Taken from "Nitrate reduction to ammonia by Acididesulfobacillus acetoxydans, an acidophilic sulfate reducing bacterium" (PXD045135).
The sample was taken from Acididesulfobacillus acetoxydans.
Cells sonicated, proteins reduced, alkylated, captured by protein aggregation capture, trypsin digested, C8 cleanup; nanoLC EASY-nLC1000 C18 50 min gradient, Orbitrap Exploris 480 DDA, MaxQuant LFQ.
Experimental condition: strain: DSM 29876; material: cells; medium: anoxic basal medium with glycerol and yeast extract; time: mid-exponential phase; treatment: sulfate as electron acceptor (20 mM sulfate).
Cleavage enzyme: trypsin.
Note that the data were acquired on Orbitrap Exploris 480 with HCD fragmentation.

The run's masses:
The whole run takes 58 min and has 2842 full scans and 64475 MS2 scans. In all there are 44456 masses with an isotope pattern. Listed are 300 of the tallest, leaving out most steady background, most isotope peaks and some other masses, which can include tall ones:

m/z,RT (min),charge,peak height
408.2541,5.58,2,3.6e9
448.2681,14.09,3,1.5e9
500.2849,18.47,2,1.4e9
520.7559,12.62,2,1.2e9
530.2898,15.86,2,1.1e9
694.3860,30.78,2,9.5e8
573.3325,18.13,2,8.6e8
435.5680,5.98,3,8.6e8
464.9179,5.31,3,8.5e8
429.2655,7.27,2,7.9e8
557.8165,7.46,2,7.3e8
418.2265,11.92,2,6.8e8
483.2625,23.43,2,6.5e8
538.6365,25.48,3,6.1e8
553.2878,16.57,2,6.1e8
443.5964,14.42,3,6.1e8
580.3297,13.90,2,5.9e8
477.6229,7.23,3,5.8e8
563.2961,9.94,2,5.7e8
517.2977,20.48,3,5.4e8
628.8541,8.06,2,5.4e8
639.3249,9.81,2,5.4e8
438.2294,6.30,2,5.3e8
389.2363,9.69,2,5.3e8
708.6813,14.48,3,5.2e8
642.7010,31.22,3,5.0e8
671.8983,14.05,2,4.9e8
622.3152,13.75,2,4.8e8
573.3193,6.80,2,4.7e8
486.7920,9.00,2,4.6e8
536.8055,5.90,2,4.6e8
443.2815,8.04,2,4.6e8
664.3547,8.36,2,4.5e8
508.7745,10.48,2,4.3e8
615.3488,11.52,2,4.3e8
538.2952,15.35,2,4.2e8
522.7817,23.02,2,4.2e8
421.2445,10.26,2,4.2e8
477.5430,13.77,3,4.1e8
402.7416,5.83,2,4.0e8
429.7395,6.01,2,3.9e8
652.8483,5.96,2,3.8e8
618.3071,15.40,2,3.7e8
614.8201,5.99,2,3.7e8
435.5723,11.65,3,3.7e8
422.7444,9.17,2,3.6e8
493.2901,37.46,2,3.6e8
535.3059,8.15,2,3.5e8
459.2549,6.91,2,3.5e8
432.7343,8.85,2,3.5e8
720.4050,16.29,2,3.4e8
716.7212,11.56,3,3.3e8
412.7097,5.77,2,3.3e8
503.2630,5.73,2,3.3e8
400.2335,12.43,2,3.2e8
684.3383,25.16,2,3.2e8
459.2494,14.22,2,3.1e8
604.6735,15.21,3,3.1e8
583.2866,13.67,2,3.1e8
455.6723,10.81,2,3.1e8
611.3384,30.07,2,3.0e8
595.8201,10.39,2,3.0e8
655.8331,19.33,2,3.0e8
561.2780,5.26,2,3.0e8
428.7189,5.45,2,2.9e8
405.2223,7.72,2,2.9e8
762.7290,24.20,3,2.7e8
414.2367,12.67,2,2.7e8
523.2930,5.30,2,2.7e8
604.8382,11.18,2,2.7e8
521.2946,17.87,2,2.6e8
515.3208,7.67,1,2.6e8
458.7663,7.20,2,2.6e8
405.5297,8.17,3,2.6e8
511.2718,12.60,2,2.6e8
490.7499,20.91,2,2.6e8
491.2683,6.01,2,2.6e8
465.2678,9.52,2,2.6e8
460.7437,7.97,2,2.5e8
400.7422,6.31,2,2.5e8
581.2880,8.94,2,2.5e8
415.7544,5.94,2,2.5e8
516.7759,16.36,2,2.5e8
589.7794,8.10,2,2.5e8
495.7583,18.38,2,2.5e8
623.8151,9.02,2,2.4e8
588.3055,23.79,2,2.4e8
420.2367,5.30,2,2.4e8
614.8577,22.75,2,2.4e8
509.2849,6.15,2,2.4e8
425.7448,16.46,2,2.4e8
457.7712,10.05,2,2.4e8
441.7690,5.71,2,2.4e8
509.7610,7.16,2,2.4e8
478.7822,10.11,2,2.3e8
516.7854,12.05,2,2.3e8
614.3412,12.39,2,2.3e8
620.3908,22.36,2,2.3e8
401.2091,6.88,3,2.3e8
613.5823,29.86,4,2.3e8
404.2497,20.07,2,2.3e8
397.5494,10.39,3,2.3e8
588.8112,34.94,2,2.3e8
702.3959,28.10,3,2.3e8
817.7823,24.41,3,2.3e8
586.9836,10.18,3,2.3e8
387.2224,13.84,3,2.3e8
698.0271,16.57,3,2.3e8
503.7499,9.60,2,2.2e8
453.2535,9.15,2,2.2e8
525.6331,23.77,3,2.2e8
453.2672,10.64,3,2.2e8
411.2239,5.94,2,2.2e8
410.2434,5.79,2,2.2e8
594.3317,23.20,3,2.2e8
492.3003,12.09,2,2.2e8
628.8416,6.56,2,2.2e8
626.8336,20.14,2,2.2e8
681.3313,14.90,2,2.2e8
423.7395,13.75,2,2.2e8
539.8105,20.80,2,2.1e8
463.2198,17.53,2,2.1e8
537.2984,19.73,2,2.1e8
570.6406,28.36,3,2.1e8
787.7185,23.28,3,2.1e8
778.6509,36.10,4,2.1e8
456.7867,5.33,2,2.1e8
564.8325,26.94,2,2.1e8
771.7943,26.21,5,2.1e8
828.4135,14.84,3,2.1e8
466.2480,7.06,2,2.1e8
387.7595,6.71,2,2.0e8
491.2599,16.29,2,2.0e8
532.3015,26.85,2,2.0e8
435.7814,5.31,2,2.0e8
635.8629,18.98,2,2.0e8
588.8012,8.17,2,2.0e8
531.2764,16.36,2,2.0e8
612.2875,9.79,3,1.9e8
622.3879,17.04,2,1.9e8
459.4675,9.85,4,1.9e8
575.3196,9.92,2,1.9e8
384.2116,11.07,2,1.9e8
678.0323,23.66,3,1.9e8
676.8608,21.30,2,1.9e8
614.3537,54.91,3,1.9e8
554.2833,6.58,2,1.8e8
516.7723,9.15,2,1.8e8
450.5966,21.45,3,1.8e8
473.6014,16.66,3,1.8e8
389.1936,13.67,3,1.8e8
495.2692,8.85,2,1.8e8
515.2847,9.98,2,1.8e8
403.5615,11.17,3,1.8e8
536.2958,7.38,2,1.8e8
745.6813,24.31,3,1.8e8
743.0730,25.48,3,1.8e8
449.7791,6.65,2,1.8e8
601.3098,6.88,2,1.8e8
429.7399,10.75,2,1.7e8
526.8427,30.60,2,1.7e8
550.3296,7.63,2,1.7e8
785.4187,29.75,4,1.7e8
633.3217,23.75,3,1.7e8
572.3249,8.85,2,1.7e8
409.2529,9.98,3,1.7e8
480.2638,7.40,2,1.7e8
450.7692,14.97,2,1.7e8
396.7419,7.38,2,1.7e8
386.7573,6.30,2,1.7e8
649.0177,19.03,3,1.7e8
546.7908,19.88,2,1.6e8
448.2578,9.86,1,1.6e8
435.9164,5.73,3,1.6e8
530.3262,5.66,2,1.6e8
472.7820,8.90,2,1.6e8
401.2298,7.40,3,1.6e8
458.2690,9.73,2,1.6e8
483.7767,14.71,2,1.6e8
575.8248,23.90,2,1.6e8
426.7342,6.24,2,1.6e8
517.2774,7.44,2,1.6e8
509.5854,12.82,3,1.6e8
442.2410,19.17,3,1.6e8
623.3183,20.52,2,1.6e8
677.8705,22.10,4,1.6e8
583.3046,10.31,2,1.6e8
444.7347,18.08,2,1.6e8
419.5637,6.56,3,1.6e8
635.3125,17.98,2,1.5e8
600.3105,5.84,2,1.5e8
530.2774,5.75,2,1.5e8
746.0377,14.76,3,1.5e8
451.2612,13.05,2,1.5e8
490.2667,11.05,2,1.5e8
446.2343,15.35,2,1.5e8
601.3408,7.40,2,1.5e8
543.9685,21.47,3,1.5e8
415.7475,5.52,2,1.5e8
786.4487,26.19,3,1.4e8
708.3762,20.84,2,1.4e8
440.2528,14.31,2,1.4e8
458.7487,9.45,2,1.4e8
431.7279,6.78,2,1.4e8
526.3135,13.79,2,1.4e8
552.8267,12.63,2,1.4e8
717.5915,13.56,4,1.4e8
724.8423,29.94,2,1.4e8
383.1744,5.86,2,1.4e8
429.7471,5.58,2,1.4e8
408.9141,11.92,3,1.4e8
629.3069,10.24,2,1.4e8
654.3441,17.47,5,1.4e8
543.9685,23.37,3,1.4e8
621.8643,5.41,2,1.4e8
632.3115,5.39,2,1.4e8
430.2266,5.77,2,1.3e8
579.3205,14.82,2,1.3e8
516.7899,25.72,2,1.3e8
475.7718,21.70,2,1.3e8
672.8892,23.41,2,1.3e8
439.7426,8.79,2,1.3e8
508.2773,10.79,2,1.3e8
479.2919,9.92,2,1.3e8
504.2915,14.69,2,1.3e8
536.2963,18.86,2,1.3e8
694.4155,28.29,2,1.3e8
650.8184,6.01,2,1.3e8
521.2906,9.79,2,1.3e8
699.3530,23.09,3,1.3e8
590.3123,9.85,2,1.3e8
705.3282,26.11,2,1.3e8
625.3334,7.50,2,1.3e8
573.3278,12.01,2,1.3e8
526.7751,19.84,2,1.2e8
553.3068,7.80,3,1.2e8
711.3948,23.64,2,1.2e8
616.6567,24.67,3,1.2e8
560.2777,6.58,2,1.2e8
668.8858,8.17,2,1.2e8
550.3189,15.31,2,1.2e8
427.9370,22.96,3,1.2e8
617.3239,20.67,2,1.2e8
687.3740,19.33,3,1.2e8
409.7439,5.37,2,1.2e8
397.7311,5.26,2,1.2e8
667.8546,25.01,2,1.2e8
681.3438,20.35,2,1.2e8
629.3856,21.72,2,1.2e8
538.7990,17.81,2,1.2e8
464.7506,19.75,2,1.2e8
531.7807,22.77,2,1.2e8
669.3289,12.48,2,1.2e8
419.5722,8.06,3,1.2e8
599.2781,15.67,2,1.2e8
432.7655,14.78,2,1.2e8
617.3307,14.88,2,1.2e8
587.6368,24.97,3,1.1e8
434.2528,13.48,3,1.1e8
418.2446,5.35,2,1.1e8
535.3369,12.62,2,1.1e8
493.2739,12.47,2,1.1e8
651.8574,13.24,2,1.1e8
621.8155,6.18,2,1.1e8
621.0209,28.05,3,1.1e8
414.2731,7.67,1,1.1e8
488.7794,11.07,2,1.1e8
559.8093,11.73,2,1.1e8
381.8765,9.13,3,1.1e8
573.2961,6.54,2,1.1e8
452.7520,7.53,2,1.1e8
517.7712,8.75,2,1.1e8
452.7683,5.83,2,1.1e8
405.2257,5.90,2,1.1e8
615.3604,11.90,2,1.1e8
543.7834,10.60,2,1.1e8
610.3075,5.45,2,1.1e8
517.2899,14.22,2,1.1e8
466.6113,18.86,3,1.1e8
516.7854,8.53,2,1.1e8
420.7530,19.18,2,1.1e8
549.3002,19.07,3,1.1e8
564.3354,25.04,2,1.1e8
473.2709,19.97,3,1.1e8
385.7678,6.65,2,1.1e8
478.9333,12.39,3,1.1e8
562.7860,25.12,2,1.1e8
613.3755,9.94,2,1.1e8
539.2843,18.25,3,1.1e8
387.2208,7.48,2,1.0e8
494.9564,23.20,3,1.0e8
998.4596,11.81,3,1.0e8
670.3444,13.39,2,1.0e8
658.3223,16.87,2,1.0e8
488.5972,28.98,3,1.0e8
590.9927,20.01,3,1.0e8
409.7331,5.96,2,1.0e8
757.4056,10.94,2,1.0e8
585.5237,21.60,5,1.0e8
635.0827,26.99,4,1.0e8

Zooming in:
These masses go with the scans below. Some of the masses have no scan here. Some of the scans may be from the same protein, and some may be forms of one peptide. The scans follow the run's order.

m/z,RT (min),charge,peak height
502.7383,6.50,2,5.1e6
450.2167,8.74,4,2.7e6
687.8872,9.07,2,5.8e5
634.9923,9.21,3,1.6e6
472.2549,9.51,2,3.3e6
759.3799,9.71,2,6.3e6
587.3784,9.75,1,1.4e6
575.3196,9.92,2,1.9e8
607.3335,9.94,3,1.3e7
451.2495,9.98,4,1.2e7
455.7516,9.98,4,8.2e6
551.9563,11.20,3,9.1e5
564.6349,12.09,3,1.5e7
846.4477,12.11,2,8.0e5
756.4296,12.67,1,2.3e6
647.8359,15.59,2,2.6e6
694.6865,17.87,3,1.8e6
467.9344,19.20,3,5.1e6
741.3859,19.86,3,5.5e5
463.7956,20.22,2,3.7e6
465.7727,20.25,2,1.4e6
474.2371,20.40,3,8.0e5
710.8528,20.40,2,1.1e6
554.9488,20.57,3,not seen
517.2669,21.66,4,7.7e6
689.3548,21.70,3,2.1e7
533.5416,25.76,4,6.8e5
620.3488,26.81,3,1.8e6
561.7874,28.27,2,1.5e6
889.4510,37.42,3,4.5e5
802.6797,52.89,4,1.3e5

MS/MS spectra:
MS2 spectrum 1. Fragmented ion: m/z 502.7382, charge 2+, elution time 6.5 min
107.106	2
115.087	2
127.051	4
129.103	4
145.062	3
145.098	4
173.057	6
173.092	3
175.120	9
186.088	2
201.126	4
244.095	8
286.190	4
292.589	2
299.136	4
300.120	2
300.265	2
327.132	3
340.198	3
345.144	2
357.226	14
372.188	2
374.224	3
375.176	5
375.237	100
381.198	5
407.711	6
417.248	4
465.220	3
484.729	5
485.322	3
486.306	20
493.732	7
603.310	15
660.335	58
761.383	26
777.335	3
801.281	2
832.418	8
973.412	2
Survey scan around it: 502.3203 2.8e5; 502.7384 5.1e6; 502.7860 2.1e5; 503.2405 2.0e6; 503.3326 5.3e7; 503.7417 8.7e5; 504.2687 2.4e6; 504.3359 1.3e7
Match: GDATGGEIER
Certainty: secure, 99%
Explained peaks: 175.120 y1 | 417.248 y3 | 603.310 y5 | 660.335 y6 | 761.383 y7 | 381.198 y7++ | 832.418 y8 | 173.057 b2 | 244.095 b3 | 345.144 b4 | 372.188 y7-H2O++ | 407.711 y8-H2O++ | 465.220 y9-H2O++ | 327.132 b4-H2O | 145.062 a2 | 493.732 parent-H2O++ | 145.098 int(AT-CO) | 173.092 int(AT)

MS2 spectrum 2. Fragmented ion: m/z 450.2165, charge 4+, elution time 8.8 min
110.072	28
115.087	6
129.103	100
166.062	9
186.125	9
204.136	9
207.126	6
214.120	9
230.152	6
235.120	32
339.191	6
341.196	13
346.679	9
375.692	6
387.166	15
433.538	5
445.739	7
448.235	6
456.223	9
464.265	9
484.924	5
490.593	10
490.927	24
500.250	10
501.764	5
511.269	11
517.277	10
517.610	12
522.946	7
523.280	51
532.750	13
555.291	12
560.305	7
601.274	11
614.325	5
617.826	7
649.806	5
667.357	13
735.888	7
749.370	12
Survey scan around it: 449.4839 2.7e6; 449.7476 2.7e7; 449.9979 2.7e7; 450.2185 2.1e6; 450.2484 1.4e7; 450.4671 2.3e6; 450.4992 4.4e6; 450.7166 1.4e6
Match: RDDLPHGRAEEESMR
Certainty: probable, 90%
Explained peaks: 532.750 y9++ | 601.274 y10++ | 649.806 y11++ | 433.538 y11+++ | 387.166 b3 | 500.250 b4 | 110.072 imm(H)
Another precursor seems to contribute: TKPHVNVGTIGHVDHGK/4 at m/z 449.75, with 204.136 y2 | 230.152 b2 | 341.196 y3 | 456.223 y4 | 464.265 b4 | 555.291 y5 | 749.370 y7

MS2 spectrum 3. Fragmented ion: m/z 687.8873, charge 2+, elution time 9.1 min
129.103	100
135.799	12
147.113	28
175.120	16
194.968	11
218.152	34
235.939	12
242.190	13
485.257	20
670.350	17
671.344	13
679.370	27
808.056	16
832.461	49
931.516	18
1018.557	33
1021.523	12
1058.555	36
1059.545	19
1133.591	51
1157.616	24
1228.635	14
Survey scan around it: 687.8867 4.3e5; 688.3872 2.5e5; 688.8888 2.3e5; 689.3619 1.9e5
Match: KLDSVGNTTAAVAK
Certainty: secure, 99%
Explained peaks: 147.113 y1 | 218.152 y2 | 832.461 y9 | 931.516 y10 | 1018.557 y11 | 1133.591 y12 | 242.190 b2 | 1058.555 b11 | 1157.616 b12 | 1228.635 b13 | 129.103 y1-H2O | 485.257 b10-H2O++ | 679.370 parent-NH3++

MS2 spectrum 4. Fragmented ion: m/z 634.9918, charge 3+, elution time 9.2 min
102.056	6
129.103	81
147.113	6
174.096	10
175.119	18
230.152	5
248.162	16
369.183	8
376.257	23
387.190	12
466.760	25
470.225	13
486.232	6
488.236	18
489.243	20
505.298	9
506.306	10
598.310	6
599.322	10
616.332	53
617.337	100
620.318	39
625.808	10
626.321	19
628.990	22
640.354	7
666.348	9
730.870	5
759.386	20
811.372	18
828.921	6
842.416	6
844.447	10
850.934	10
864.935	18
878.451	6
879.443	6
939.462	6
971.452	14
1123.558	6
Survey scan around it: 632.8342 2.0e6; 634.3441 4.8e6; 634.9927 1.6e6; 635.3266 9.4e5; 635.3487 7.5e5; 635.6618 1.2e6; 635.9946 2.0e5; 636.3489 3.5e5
Match: TGARGEAAAGEAGFGRTPAR
Certainty: probable, 90%
Explained peaks: 175.119 y1 | 466.760 y9++ | 666.348 y14++ | 730.870 y15++ | 759.386 y16++ | 842.416 b10 | 971.452 b11 | 486.232 b11++ | 864.935 b19++ | 640.354 y6-NH3 | 844.447 y8-NH3 | 828.921 y17-NH3++ | 628.990 parent-H2O+++ | 102.056 imm(E)

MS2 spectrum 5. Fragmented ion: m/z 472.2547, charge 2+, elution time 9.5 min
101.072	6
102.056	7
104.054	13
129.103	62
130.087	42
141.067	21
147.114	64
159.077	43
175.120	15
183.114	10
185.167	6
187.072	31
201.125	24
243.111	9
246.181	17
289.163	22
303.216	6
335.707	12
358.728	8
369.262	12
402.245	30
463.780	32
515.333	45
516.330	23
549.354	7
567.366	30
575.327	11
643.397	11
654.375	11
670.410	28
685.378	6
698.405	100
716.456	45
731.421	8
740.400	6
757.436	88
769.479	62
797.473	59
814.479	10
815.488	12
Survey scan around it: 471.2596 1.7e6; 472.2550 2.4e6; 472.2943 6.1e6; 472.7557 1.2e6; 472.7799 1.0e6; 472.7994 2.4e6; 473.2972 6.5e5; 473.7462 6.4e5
Match: GEGGQLINR
Certainty: secure, 99%
Explained peaks: 175.120 y1 | 289.163 y2 | 402.245 y3 | 515.333 y4 | 643.397 y5 | 757.436 y7 | 187.072 b2 | 159.077 a2 | 243.111 int(GGQ) | 101.072 imm(Q) | 102.056 imm(E)

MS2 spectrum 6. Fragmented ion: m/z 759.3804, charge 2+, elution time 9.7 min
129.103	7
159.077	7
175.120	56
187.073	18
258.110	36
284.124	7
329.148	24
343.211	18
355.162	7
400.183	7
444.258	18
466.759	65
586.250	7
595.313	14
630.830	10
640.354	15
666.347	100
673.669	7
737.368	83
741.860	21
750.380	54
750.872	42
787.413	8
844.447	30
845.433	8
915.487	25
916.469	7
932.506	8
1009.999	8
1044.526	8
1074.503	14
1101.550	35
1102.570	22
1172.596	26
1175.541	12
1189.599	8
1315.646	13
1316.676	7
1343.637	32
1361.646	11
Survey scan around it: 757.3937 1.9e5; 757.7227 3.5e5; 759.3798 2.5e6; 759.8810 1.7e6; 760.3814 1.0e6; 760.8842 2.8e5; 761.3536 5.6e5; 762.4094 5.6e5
Relative to scan 4, this peptide measures about 385.21 Da lighter. The peaks in common include scan 4's y1, y9++ and y14++. Shifted by that mass: that scan's b11 to 586.250 (b7 here).
Match: GEAAAGEAGFGRTPAR
Certainty: secure, 99%
Explained peaks: 175.120 y1 | 343.211 y3 | 444.258 y4 | 932.506 y9 | 466.759 y9++ | 1189.599 y12 | 595.313 y12++ | 630.830 y13++ | 666.347 y14++ | 187.073 b2 | 258.110 b3 | 329.148 b4 | 400.183 b5 | 586.250 b7 | 1074.503 b12 | 1175.541 b13 | 1343.637 b15 | 640.354 y6-NH3 | 844.447 y8-NH3 | 915.487 y9-NH3 | 1044.526 y10-NH3 | 1101.550 y11-NH3 | 1172.596 y12-NH3 | 159.077 a2 | 1315.646 a15 | 750.380 parent-H2O++ | 750.872 parent-NH3++

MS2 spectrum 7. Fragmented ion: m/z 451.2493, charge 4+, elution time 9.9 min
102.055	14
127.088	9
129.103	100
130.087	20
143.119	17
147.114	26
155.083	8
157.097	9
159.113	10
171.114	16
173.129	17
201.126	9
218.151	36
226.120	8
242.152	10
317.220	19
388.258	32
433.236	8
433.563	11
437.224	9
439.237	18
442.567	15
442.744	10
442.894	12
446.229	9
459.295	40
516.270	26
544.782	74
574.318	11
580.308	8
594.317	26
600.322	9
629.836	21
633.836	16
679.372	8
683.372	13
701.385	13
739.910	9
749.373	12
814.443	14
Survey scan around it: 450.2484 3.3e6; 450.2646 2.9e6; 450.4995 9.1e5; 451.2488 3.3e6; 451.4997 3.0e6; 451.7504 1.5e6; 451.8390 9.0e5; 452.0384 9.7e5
Match: KTTDKLDSVGNT[-18.0106]TAAVAK
Certainty: uncertain, 45%
Could also be: KTTDKLDSVGNTT[-18.0106]AAVAK (uncertain, 45%)
The peaks do not settle the modification site.
Explained peaks for the first candidate: 147.114 y1 | 218.151 y2 | 317.220 y3 | 159.113 y3++ | 388.258 y4 | 459.295 y5 | 814.443 y9 | 446.229 b4 | 574.318 b5 | 580.308 b11++ | 129.103 y1-H2O | 130.087 y1-NH3 | 201.126 y2-NH3 | 157.097 b3-H2O++ | 242.152 int(AAV)

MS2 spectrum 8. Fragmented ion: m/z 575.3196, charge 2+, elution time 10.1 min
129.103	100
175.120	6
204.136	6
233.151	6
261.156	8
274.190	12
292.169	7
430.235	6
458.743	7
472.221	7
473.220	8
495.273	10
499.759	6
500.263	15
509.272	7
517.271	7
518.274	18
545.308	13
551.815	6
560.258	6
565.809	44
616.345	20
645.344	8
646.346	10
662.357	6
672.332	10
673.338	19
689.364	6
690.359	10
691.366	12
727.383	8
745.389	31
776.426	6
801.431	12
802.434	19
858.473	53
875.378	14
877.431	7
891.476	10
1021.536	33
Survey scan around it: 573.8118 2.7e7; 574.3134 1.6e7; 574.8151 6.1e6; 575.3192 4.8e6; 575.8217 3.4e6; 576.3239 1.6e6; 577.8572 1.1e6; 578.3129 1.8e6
Match: KYIEAGNLGGK
Certainty: secure, 99%
Explained peaks: 204.136 y2 | 261.156 y3 | 545.308 y6 | 616.345 y7 | 745.389 y8 | 858.473 y9 | 1021.536 y10 | 292.169 b2 | 662.357 b6 | 129.103 y1-H2O | 727.383 y8-H2O | 517.271 b4-NH3

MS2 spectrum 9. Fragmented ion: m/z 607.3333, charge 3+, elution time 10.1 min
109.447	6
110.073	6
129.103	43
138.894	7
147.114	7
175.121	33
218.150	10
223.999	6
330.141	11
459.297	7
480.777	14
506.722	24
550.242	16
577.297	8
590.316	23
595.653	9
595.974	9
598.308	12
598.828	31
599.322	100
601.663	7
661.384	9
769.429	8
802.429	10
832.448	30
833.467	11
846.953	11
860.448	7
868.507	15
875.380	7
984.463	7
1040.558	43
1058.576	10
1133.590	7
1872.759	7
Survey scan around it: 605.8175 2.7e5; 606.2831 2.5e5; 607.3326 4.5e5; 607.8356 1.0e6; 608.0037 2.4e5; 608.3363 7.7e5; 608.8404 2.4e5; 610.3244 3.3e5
Compared with scan 3, the neutral mass is about 445.22 Da heavier. Recurring here: that scan's y1, y2, y9 and y12.
Match: KTTDKLDSVGNTTAAVAK
Certainty: probable, 90%
Explained peaks: 147.114 y1 | 218.150 y2 | 459.297 y5 | 661.384 y7 | 832.448 y9 | 1133.590 y12 | 802.429 b7 | 129.103 y1-H2O | 601.663 parent-NH3+++

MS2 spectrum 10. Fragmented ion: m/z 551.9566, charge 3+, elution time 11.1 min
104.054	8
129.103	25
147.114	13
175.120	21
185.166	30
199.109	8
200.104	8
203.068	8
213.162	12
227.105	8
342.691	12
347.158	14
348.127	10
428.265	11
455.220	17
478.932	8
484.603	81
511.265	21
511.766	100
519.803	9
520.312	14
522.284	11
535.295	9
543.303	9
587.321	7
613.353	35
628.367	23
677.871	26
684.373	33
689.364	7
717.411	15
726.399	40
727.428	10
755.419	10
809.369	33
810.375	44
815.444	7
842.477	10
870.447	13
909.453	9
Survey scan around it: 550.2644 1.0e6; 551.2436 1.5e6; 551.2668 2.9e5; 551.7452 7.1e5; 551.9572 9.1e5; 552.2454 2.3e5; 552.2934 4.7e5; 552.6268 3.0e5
Match: SDPEWGKHSLVSRR
Certainty: probable, 90%
Explained peaks: 175.120 y1 | 520.312 y9++ | 613.353 y10++ | 677.871 y11++ | 726.399 y12++ | 484.603 y12+++ | 203.068 b2

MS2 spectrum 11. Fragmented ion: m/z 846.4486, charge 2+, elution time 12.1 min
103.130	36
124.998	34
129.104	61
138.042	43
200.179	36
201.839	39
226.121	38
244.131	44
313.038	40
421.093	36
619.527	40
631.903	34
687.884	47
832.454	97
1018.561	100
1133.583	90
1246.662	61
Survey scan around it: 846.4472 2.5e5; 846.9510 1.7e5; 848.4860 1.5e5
Compared with scan 3, this peptide measures about 317.12 Da heavier. Recurring here: scan 3's y9, y11 and y12.
Match: TTDKLDSVGNTTAAVAK
Certainty: probable, 90%
Explained peaks: 832.454 y9 | 1018.561 y11 | 1133.583 y12 | 1246.662 y13 | 687.884 y14++ | 129.104 y1-H2O | 244.131 int(DK)

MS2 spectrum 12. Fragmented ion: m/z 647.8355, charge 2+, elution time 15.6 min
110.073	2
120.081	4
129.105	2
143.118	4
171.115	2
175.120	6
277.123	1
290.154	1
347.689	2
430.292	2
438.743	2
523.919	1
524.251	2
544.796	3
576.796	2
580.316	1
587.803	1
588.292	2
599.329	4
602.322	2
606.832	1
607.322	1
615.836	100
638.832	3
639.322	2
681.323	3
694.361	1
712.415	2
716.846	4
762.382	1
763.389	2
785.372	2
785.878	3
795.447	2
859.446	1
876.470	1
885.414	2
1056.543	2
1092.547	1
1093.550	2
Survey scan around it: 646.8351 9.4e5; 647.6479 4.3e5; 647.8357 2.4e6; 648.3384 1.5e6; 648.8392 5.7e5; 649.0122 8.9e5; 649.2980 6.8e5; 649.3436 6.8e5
Match: AAFEM[+15.9949]IGEVRR
Certainty: secure, 99%
Explained peaks: 175.120 y1 | 430.292 y3 | 876.470 y7 | 438.743 y7++ | 576.796 y9++ | 290.154 b3 | 599.329 y5-NH3 | 712.415 y6-NH3 | 859.446 y7-NH3 | 544.796 y9-CH4SO++ | 615.836 parent-CH4SO++ | 638.832 parent-H2O++ | 639.322 parent-NH3++ | 120.081 imm(F)

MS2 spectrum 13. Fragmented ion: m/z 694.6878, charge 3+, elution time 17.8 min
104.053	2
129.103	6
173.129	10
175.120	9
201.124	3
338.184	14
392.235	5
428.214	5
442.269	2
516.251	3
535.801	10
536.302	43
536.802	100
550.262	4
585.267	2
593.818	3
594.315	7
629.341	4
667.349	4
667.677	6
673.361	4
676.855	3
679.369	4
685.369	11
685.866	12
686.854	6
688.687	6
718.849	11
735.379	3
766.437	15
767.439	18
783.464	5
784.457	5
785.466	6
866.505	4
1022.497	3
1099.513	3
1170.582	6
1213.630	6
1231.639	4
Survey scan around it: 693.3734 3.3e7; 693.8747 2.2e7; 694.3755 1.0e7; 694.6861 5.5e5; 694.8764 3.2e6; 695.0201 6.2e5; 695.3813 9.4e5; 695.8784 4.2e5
Match: QFKEIPGIM[+15.9949]EGTGKPDYR
Certainty: probable, 90%
Explained peaks: 175.120 y1 | 338.184 y2 | 550.262 y4 | 735.379 y6 | 1022.497 y9 | 585.267 y10++ | 718.849 y13++ | 686.854 y13-CH4SO++ | 516.251 b4-NH3 | 629.341 b5-NH3 | 688.687 parent-H2O+++ | 104.053 imm(M)

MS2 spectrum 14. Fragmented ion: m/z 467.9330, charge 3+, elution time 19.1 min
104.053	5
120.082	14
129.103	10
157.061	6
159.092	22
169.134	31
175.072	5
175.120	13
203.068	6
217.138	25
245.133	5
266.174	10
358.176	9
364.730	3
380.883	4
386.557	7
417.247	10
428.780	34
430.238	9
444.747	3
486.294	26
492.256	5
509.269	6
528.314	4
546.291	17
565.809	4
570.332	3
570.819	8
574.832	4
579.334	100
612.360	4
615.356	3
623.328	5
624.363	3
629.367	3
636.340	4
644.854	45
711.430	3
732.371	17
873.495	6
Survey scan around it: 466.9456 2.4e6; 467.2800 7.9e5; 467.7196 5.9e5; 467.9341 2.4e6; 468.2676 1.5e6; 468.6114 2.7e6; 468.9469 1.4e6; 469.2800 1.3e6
Match: LMWDKVGIQRR
Certainty: secure, 99%
Explained peaks: 175.120 y1 | 364.730 y6++ | 428.780 y7++ | 486.294 y8++ | 579.334 y9++ | 386.557 y9+++ | 644.854 y10++ | 430.238 y10+++ | 245.133 b2 | 612.360 y5-NH3 | 711.430 y6-NH3 | 570.332 y9-H2O++ | 570.819 y9-NH3++ | 636.340 y10-NH3++ | 217.138 a2 | 104.053 imm(M) | 159.092 imm(W)

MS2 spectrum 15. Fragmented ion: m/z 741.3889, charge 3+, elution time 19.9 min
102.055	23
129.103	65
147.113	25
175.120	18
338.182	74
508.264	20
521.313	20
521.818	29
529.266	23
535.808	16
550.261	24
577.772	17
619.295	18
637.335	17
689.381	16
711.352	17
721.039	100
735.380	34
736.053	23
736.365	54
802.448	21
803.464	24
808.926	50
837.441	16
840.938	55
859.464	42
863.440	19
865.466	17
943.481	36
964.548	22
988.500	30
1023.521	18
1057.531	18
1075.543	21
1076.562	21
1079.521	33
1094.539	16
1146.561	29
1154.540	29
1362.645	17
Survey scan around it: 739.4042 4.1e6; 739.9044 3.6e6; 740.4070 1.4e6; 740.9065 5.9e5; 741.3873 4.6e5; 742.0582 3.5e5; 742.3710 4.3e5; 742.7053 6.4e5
Against scan 13, this peptide measures about 140.10 Da heavier. Recurring here: that scan's y1, y2, y4 and y6.
Match: RQFKEIPGIMEGTGKPDYR
Certainty: probable, 90%
Explained peaks: 175.120 y1 | 338.182 y2 | 550.261 y4 | 735.380 y6 | 689.381 b5 | 802.448 b6 | 102.055 imm(E)

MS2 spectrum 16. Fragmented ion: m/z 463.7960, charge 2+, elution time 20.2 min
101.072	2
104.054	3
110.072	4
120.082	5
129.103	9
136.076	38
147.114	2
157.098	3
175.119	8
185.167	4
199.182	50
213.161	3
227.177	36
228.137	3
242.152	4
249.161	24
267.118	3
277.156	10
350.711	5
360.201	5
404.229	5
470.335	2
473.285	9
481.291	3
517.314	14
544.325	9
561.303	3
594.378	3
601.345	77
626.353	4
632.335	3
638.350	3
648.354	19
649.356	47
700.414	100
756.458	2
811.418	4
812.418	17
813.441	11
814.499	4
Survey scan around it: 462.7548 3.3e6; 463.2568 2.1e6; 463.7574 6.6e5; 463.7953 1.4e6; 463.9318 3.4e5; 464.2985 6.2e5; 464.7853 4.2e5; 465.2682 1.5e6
Match: LLVGALQGR
Certainty: secure, 99%
Explained peaks: 175.119 y1 | 360.201 y3 | 473.285 y4 | 544.325 y5 | 601.345 y6 | 700.414 y7 | 350.711 y7++ | 227.177 b2 | 199.182 a2 | 129.103 int(VG-CO) | 157.098 int(VG) | 185.167 int(LV-CO) | 213.161 int(LV) | 228.137 int(VGA) | 242.152 int(LQ) | 101.072 imm(Q)
Another precursor seems to contribute: LYMLQTR/2 at m/z 462.75, with 277.156 b2 | 404.229 y3 | 517.314 y4 | 648.354 y5 | 811.418 y6

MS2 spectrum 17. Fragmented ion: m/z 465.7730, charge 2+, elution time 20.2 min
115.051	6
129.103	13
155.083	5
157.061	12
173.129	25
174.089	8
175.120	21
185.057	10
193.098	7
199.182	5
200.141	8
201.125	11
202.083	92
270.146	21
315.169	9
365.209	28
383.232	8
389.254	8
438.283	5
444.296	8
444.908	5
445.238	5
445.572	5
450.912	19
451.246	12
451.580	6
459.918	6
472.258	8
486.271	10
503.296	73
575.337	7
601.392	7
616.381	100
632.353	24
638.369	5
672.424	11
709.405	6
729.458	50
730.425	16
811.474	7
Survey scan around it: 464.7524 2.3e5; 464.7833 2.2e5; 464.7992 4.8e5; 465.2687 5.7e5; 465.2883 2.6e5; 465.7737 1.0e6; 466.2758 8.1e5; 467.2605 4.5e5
Match: SNILNTIR
Certainty: secure, 99%
Explained peaks: 175.120 y1 | 389.254 y3 | 503.296 y4 | 616.381 y5 | 202.083 b2 | 315.169 b3 | 486.271 y4-NH3 | 185.057 b2-NH3 | 174.089 a2

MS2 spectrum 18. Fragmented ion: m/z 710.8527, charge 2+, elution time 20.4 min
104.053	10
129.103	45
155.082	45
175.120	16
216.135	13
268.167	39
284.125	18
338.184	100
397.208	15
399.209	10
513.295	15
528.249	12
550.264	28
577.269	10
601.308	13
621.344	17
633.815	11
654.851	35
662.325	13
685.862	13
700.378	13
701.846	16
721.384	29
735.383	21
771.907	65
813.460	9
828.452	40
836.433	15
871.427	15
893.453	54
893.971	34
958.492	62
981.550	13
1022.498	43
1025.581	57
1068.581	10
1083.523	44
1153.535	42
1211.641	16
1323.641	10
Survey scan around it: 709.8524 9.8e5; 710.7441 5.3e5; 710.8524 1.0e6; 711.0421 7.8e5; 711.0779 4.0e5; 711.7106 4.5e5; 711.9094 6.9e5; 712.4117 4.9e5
Against scan 15, this peptide measures about 801.45 Da lighter. Shared peaks include that scan's y1, y2, y4 and y6.
Match: PGIMEGTGKPDYR
Certainty: secure, 99%
Explained peaks: 175.120 y1 | 338.184 y2 | 550.264 y4 | 735.383 y6 | 836.433 y7 | 893.453 y8 | 1022.498 y9 | 1153.535 y10 | 577.269 y10++ | 633.815 y11++ | 1323.641 y12 | 662.325 y12++ | 155.082 b2 | 268.167 b3 | 399.209 b4 | 528.249 b5 | 1083.523 b11 | 701.846 parent-H2O++ | 104.053 imm(M)

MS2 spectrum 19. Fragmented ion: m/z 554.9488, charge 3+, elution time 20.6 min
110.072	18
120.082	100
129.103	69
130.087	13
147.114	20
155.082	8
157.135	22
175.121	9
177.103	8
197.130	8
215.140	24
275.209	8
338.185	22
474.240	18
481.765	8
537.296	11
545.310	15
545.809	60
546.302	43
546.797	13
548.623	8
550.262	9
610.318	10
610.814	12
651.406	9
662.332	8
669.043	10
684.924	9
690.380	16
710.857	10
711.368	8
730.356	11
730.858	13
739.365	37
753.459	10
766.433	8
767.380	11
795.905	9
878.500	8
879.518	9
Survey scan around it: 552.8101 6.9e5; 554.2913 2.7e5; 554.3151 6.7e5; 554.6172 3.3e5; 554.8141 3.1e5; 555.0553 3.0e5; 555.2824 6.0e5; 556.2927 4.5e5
Against scan 18, this peptide measures about 242.13 Da heavier. Recurring here: that scan's y1, y2, y4 and y12++.
Match: EIPGIMEGTGKPDYR
Certainty: probable, 90%
Explained peaks: 175.121 y1 | 338.185 y2 | 550.262 y4 | 662.332 y12++ | 710.857 y13++ | 474.240 y13+++ | 767.380 y14++ | 215.140 a2

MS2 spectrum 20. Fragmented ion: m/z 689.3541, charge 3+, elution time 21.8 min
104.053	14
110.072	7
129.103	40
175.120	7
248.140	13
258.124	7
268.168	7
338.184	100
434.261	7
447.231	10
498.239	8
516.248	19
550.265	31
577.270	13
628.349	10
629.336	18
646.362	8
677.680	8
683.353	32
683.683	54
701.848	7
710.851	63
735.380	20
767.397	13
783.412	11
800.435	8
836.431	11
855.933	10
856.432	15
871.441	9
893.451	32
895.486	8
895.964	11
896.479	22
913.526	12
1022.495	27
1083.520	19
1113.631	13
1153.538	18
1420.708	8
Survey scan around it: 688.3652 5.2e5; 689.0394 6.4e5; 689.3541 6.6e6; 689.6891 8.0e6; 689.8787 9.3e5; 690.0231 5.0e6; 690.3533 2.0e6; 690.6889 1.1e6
Against scan 13, the neutral mass is about 16.00 Da lighter. Shared peaks include that scan's y1, y2, y4, y6 and y9. Shifted by that mass, divided by the ion's charge: that scan's y10++ to 577.270, y13++ to 710.851.
Match: QFKEIPGIMEGTGKPDYR
Certainty: secure, 99%
Explained peaks: 175.120 y1 | 338.184 y2 | 550.265 y4 | 735.380 y6 | 836.431 y7 | 893.451 y8 | 447.231 y8++ | 1022.495 y9 | 1153.538 y10 | 577.270 y10++ | 1420.708 y13 | 710.851 y13++ | 767.397 y14++ | 895.964 y16++ | 646.362 b5 | 800.435 b7 | 913.526 b8 | 701.848 y13-H2O++ | 258.124 b2-H2O | 516.248 b4-NH3 | 628.349 b5-H2O | 629.336 b5-NH3 | 783.412 b7-NH3 | 855.933 b16-H2O++ | 856.432 b16-NH3++ | 248.140 a2 | 683.353 parent-H2O+++ | 683.683 parent-NH3+++ | 268.168 int(IPG) | 104.053 imm(M)

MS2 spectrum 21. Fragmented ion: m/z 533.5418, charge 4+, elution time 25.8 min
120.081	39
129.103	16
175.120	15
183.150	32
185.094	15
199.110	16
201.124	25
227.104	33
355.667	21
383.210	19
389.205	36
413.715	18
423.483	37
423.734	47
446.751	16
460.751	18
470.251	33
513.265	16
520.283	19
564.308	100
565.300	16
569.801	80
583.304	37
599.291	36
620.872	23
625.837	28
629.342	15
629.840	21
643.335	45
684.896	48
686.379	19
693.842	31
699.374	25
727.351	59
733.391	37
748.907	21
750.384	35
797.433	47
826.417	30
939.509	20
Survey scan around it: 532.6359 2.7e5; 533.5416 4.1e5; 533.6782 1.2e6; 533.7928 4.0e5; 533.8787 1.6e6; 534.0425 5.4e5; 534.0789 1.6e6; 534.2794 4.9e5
Match: ETPIPPVFPEHVIDASARR
Certainty: probable, 90%
Explained peaks: 175.120 y1 | 625.837 y11++ | 699.374 y12++ | 748.907 y13++ | 797.433 y14++ | 564.308 y15+++ | 520.283 b5-H2O | 120.081 imm(F)
Another precursor seems to contribute: IGAGHLHPHFAFVDPELVQESHAR/5 at m/z 533.68, with 470.251 y4 | 599.291 y5 | 686.379 b7 | 727.351 y6 | 826.417 y7 | 939.509 y8

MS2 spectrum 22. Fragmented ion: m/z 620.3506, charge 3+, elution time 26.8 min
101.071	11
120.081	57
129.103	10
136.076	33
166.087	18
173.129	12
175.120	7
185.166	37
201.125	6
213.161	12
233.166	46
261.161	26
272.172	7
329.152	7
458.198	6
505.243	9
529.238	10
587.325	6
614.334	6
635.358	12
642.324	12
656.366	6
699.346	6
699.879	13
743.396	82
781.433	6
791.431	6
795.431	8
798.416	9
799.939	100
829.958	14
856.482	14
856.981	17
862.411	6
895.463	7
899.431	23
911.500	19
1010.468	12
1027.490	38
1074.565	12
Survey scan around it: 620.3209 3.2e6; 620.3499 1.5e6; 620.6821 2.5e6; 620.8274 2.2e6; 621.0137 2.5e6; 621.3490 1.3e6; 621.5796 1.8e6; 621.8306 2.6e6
Match: FLISEAVRGEGGQLINR
Certainty: probable, 90%
Explained peaks: 175.120 y1 | 635.358 y12++ | 699.879 y13++ | 743.396 y14++ | 799.939 y15++ | 856.482 y16++ | 261.161 b2 | 791.431 y15-NH3++ | 233.166 a2 | 173.129 int(IS-CO) | 201.125 int(IS) | 101.071 imm(Q) | 120.081 imm(F) | 856.981 y16++ 13C
Another precursor seems to contribute: LVQGERDLYF/2 at m/z 620.32, with 166.087 y1 | 213.161 b2 | 329.152 y2 | 798.416 b7 | 899.431 y7 | 911.500 b8 | 1027.490 y8 | 1074.565 b9

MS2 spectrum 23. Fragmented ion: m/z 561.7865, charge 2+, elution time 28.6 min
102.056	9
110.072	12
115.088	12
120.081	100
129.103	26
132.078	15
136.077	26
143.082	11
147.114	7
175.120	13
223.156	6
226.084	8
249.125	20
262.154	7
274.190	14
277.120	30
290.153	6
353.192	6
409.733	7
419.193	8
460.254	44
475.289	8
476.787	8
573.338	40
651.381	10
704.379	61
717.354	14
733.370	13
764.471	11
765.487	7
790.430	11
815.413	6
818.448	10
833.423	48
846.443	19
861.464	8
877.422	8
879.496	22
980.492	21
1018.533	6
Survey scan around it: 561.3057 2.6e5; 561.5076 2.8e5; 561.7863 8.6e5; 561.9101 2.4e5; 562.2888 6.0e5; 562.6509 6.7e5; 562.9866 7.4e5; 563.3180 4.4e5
Compared with scan 12, the neutral mass is about 172.10 Da lighter. The peaks in common include scan 12's b3 and y1. Shifted by that mass: scan 12's y7 to 704.379 (y6 here).
Match: AAFEMIGEVR
Certainty: secure, 99%
Explained peaks: 175.120 y1 | 274.190 y2 | 460.254 y4 | 573.338 y5 | 704.379 y6 | 833.423 y7 | 980.492 y8 | 143.082 b2 | 290.153 b3 | 419.193 b4 | 815.413 y7-H2O | 115.088 a2 | 262.154 a3 | 249.125 int(FE-CO) | 277.120 int(FE) | 102.056 imm(E) | 120.081 imm(F)

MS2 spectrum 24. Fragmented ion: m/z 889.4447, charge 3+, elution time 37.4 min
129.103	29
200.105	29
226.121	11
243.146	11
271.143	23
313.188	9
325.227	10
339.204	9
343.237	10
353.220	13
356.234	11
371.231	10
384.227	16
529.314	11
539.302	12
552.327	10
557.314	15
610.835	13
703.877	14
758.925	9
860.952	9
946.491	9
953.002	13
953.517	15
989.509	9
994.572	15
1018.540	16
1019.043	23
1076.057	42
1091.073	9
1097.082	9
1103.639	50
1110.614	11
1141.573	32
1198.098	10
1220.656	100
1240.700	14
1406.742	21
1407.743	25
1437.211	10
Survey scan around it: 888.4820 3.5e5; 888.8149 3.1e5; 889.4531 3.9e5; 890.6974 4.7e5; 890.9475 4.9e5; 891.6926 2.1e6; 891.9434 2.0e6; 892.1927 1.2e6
Match: AGAALMDMEFLQFHPTAIHLAGAPR with an M+1 precursor
Certainty: probable, 90%
Explained peaks: 1103.639 y11 | 552.327 y11++ | 1240.700 y12 | 1018.540 y18++ | 1076.057 y19++ | 1141.573 y20++ | 200.105 b3 | 271.143 b4 | 384.227 b5 | 243.146 a4 | 356.234 a5 | 226.121 int(GAP) | 313.188 int(GAAL) | 1019.043 y18++ 13C

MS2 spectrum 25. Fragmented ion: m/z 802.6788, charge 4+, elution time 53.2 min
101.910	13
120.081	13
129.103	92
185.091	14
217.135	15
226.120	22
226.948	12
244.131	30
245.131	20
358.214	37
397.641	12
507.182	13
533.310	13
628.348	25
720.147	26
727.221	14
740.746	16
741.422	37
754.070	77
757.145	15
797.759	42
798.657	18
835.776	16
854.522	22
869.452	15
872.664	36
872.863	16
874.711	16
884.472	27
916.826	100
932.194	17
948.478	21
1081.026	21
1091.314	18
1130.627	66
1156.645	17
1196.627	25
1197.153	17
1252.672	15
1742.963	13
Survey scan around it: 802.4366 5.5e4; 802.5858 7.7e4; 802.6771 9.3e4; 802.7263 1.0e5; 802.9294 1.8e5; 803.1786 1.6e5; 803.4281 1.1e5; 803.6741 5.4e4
Match: no reliable match

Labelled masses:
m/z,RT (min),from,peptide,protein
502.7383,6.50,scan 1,GDATGGEIER,L-aspartate oxidase (A0A8S0WVX0)
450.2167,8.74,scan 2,RDDLPHGRAEEESMR,L-aspartate oxidase (A0A8S0WVX0)
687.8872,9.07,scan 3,KLDSVGNTTAAVAK,hppA
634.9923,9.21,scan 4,TGARGEAAAGEAGFGRTPAR,L-aspartate oxidase (A0A8S0WVX0)
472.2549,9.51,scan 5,GEGGQLINR,L-aspartate oxidase (A0A8S0WVX0)
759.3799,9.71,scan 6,GEAAAGEAGFGRTPAR,L-aspartate oxidase (A0A8S0WVX0)
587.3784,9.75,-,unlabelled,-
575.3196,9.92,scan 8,KYIEAGNLGGK,hppA
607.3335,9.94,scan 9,KTTDKLDSVGNTTAAVAK,hppA
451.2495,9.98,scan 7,KTTDKLDSVGNT[-18.0106]TAAVAK (site uncertain),hppA
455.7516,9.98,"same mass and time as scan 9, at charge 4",KTTDKLDSVGNTTAAVAK,hppA
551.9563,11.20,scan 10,SDPEWGKHSLVSRR,L-aspartate oxidase (A0A8S0WVX0)
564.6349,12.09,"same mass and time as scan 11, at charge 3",TTDKLDSVGNTTAAVAK,hppA
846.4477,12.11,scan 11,TTDKLDSVGNTTAAVAK,hppA
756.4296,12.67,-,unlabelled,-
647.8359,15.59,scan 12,AAFEM[+15.9949]IGEVRR,hppA
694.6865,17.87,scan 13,QFKEIPGIM[+15.9949]EGTGKPDYR,hppA
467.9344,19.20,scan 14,LMWDKVGIQRR,L-aspartate oxidase (A0A8S0WVX0)
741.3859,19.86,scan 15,RQFKEIPGIMEGTGKPDYR,hppA
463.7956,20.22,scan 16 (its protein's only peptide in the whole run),LLVGALQGR,cbiA (rests on one peptide)
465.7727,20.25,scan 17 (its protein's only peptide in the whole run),SNILNTIR,MarR family (A0A8S0X567) (rests on one peptide)
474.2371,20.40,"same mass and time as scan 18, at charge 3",PGIMEGTGKPDYR,hppA
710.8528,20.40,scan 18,PGIMEGTGKPDYR,hppA
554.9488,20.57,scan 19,EIPGIMEGTGKPDYR,hppA
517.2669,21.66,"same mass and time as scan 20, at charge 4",QFKEIPGIMEGTGKPDYR,hppA
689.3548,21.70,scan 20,QFKEIPGIMEGTGKPDYR,hppA
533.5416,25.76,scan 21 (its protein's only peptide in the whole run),ETPIPPVFPEHVIDASARR,AsnC-type helix-turn-helix domain protein (A0A8S0WNC4) (rests on one peptide)
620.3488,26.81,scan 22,FLISEAVRGEGGQLINR,L-aspartate oxidase (A0A8S0WVX0)
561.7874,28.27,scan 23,AAFEMIGEVR,hppA
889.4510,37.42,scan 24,AGAALMDMEFLQFHPTAIHLAGAPR with an M+1 precursor,L-aspartate oxidase (A0A8S0WVX0)
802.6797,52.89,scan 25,unlabelled,-

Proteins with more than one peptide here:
- Scans 1, 2, 4, 5, 6, 10, 14, 22 and 24: 9 peptides of L-aspartate oxidase (DEACI_0555, A0A8S0WVX0). These scans cover residues 138-147, 230-271, 418-452, 458-468 and 530-543 of its 556 residues.
- Scans 3, 7, 8, 9, 11, 12, 13, 15, 18, 19, 20 and 23: 10 peptides of Putative K(+)-stimulated pyrophosphate-energized sodium pump (hppA, A0A8S0VVN1). These scans cover residues 444-461, 520-548 and 615-625 of its 670 residues.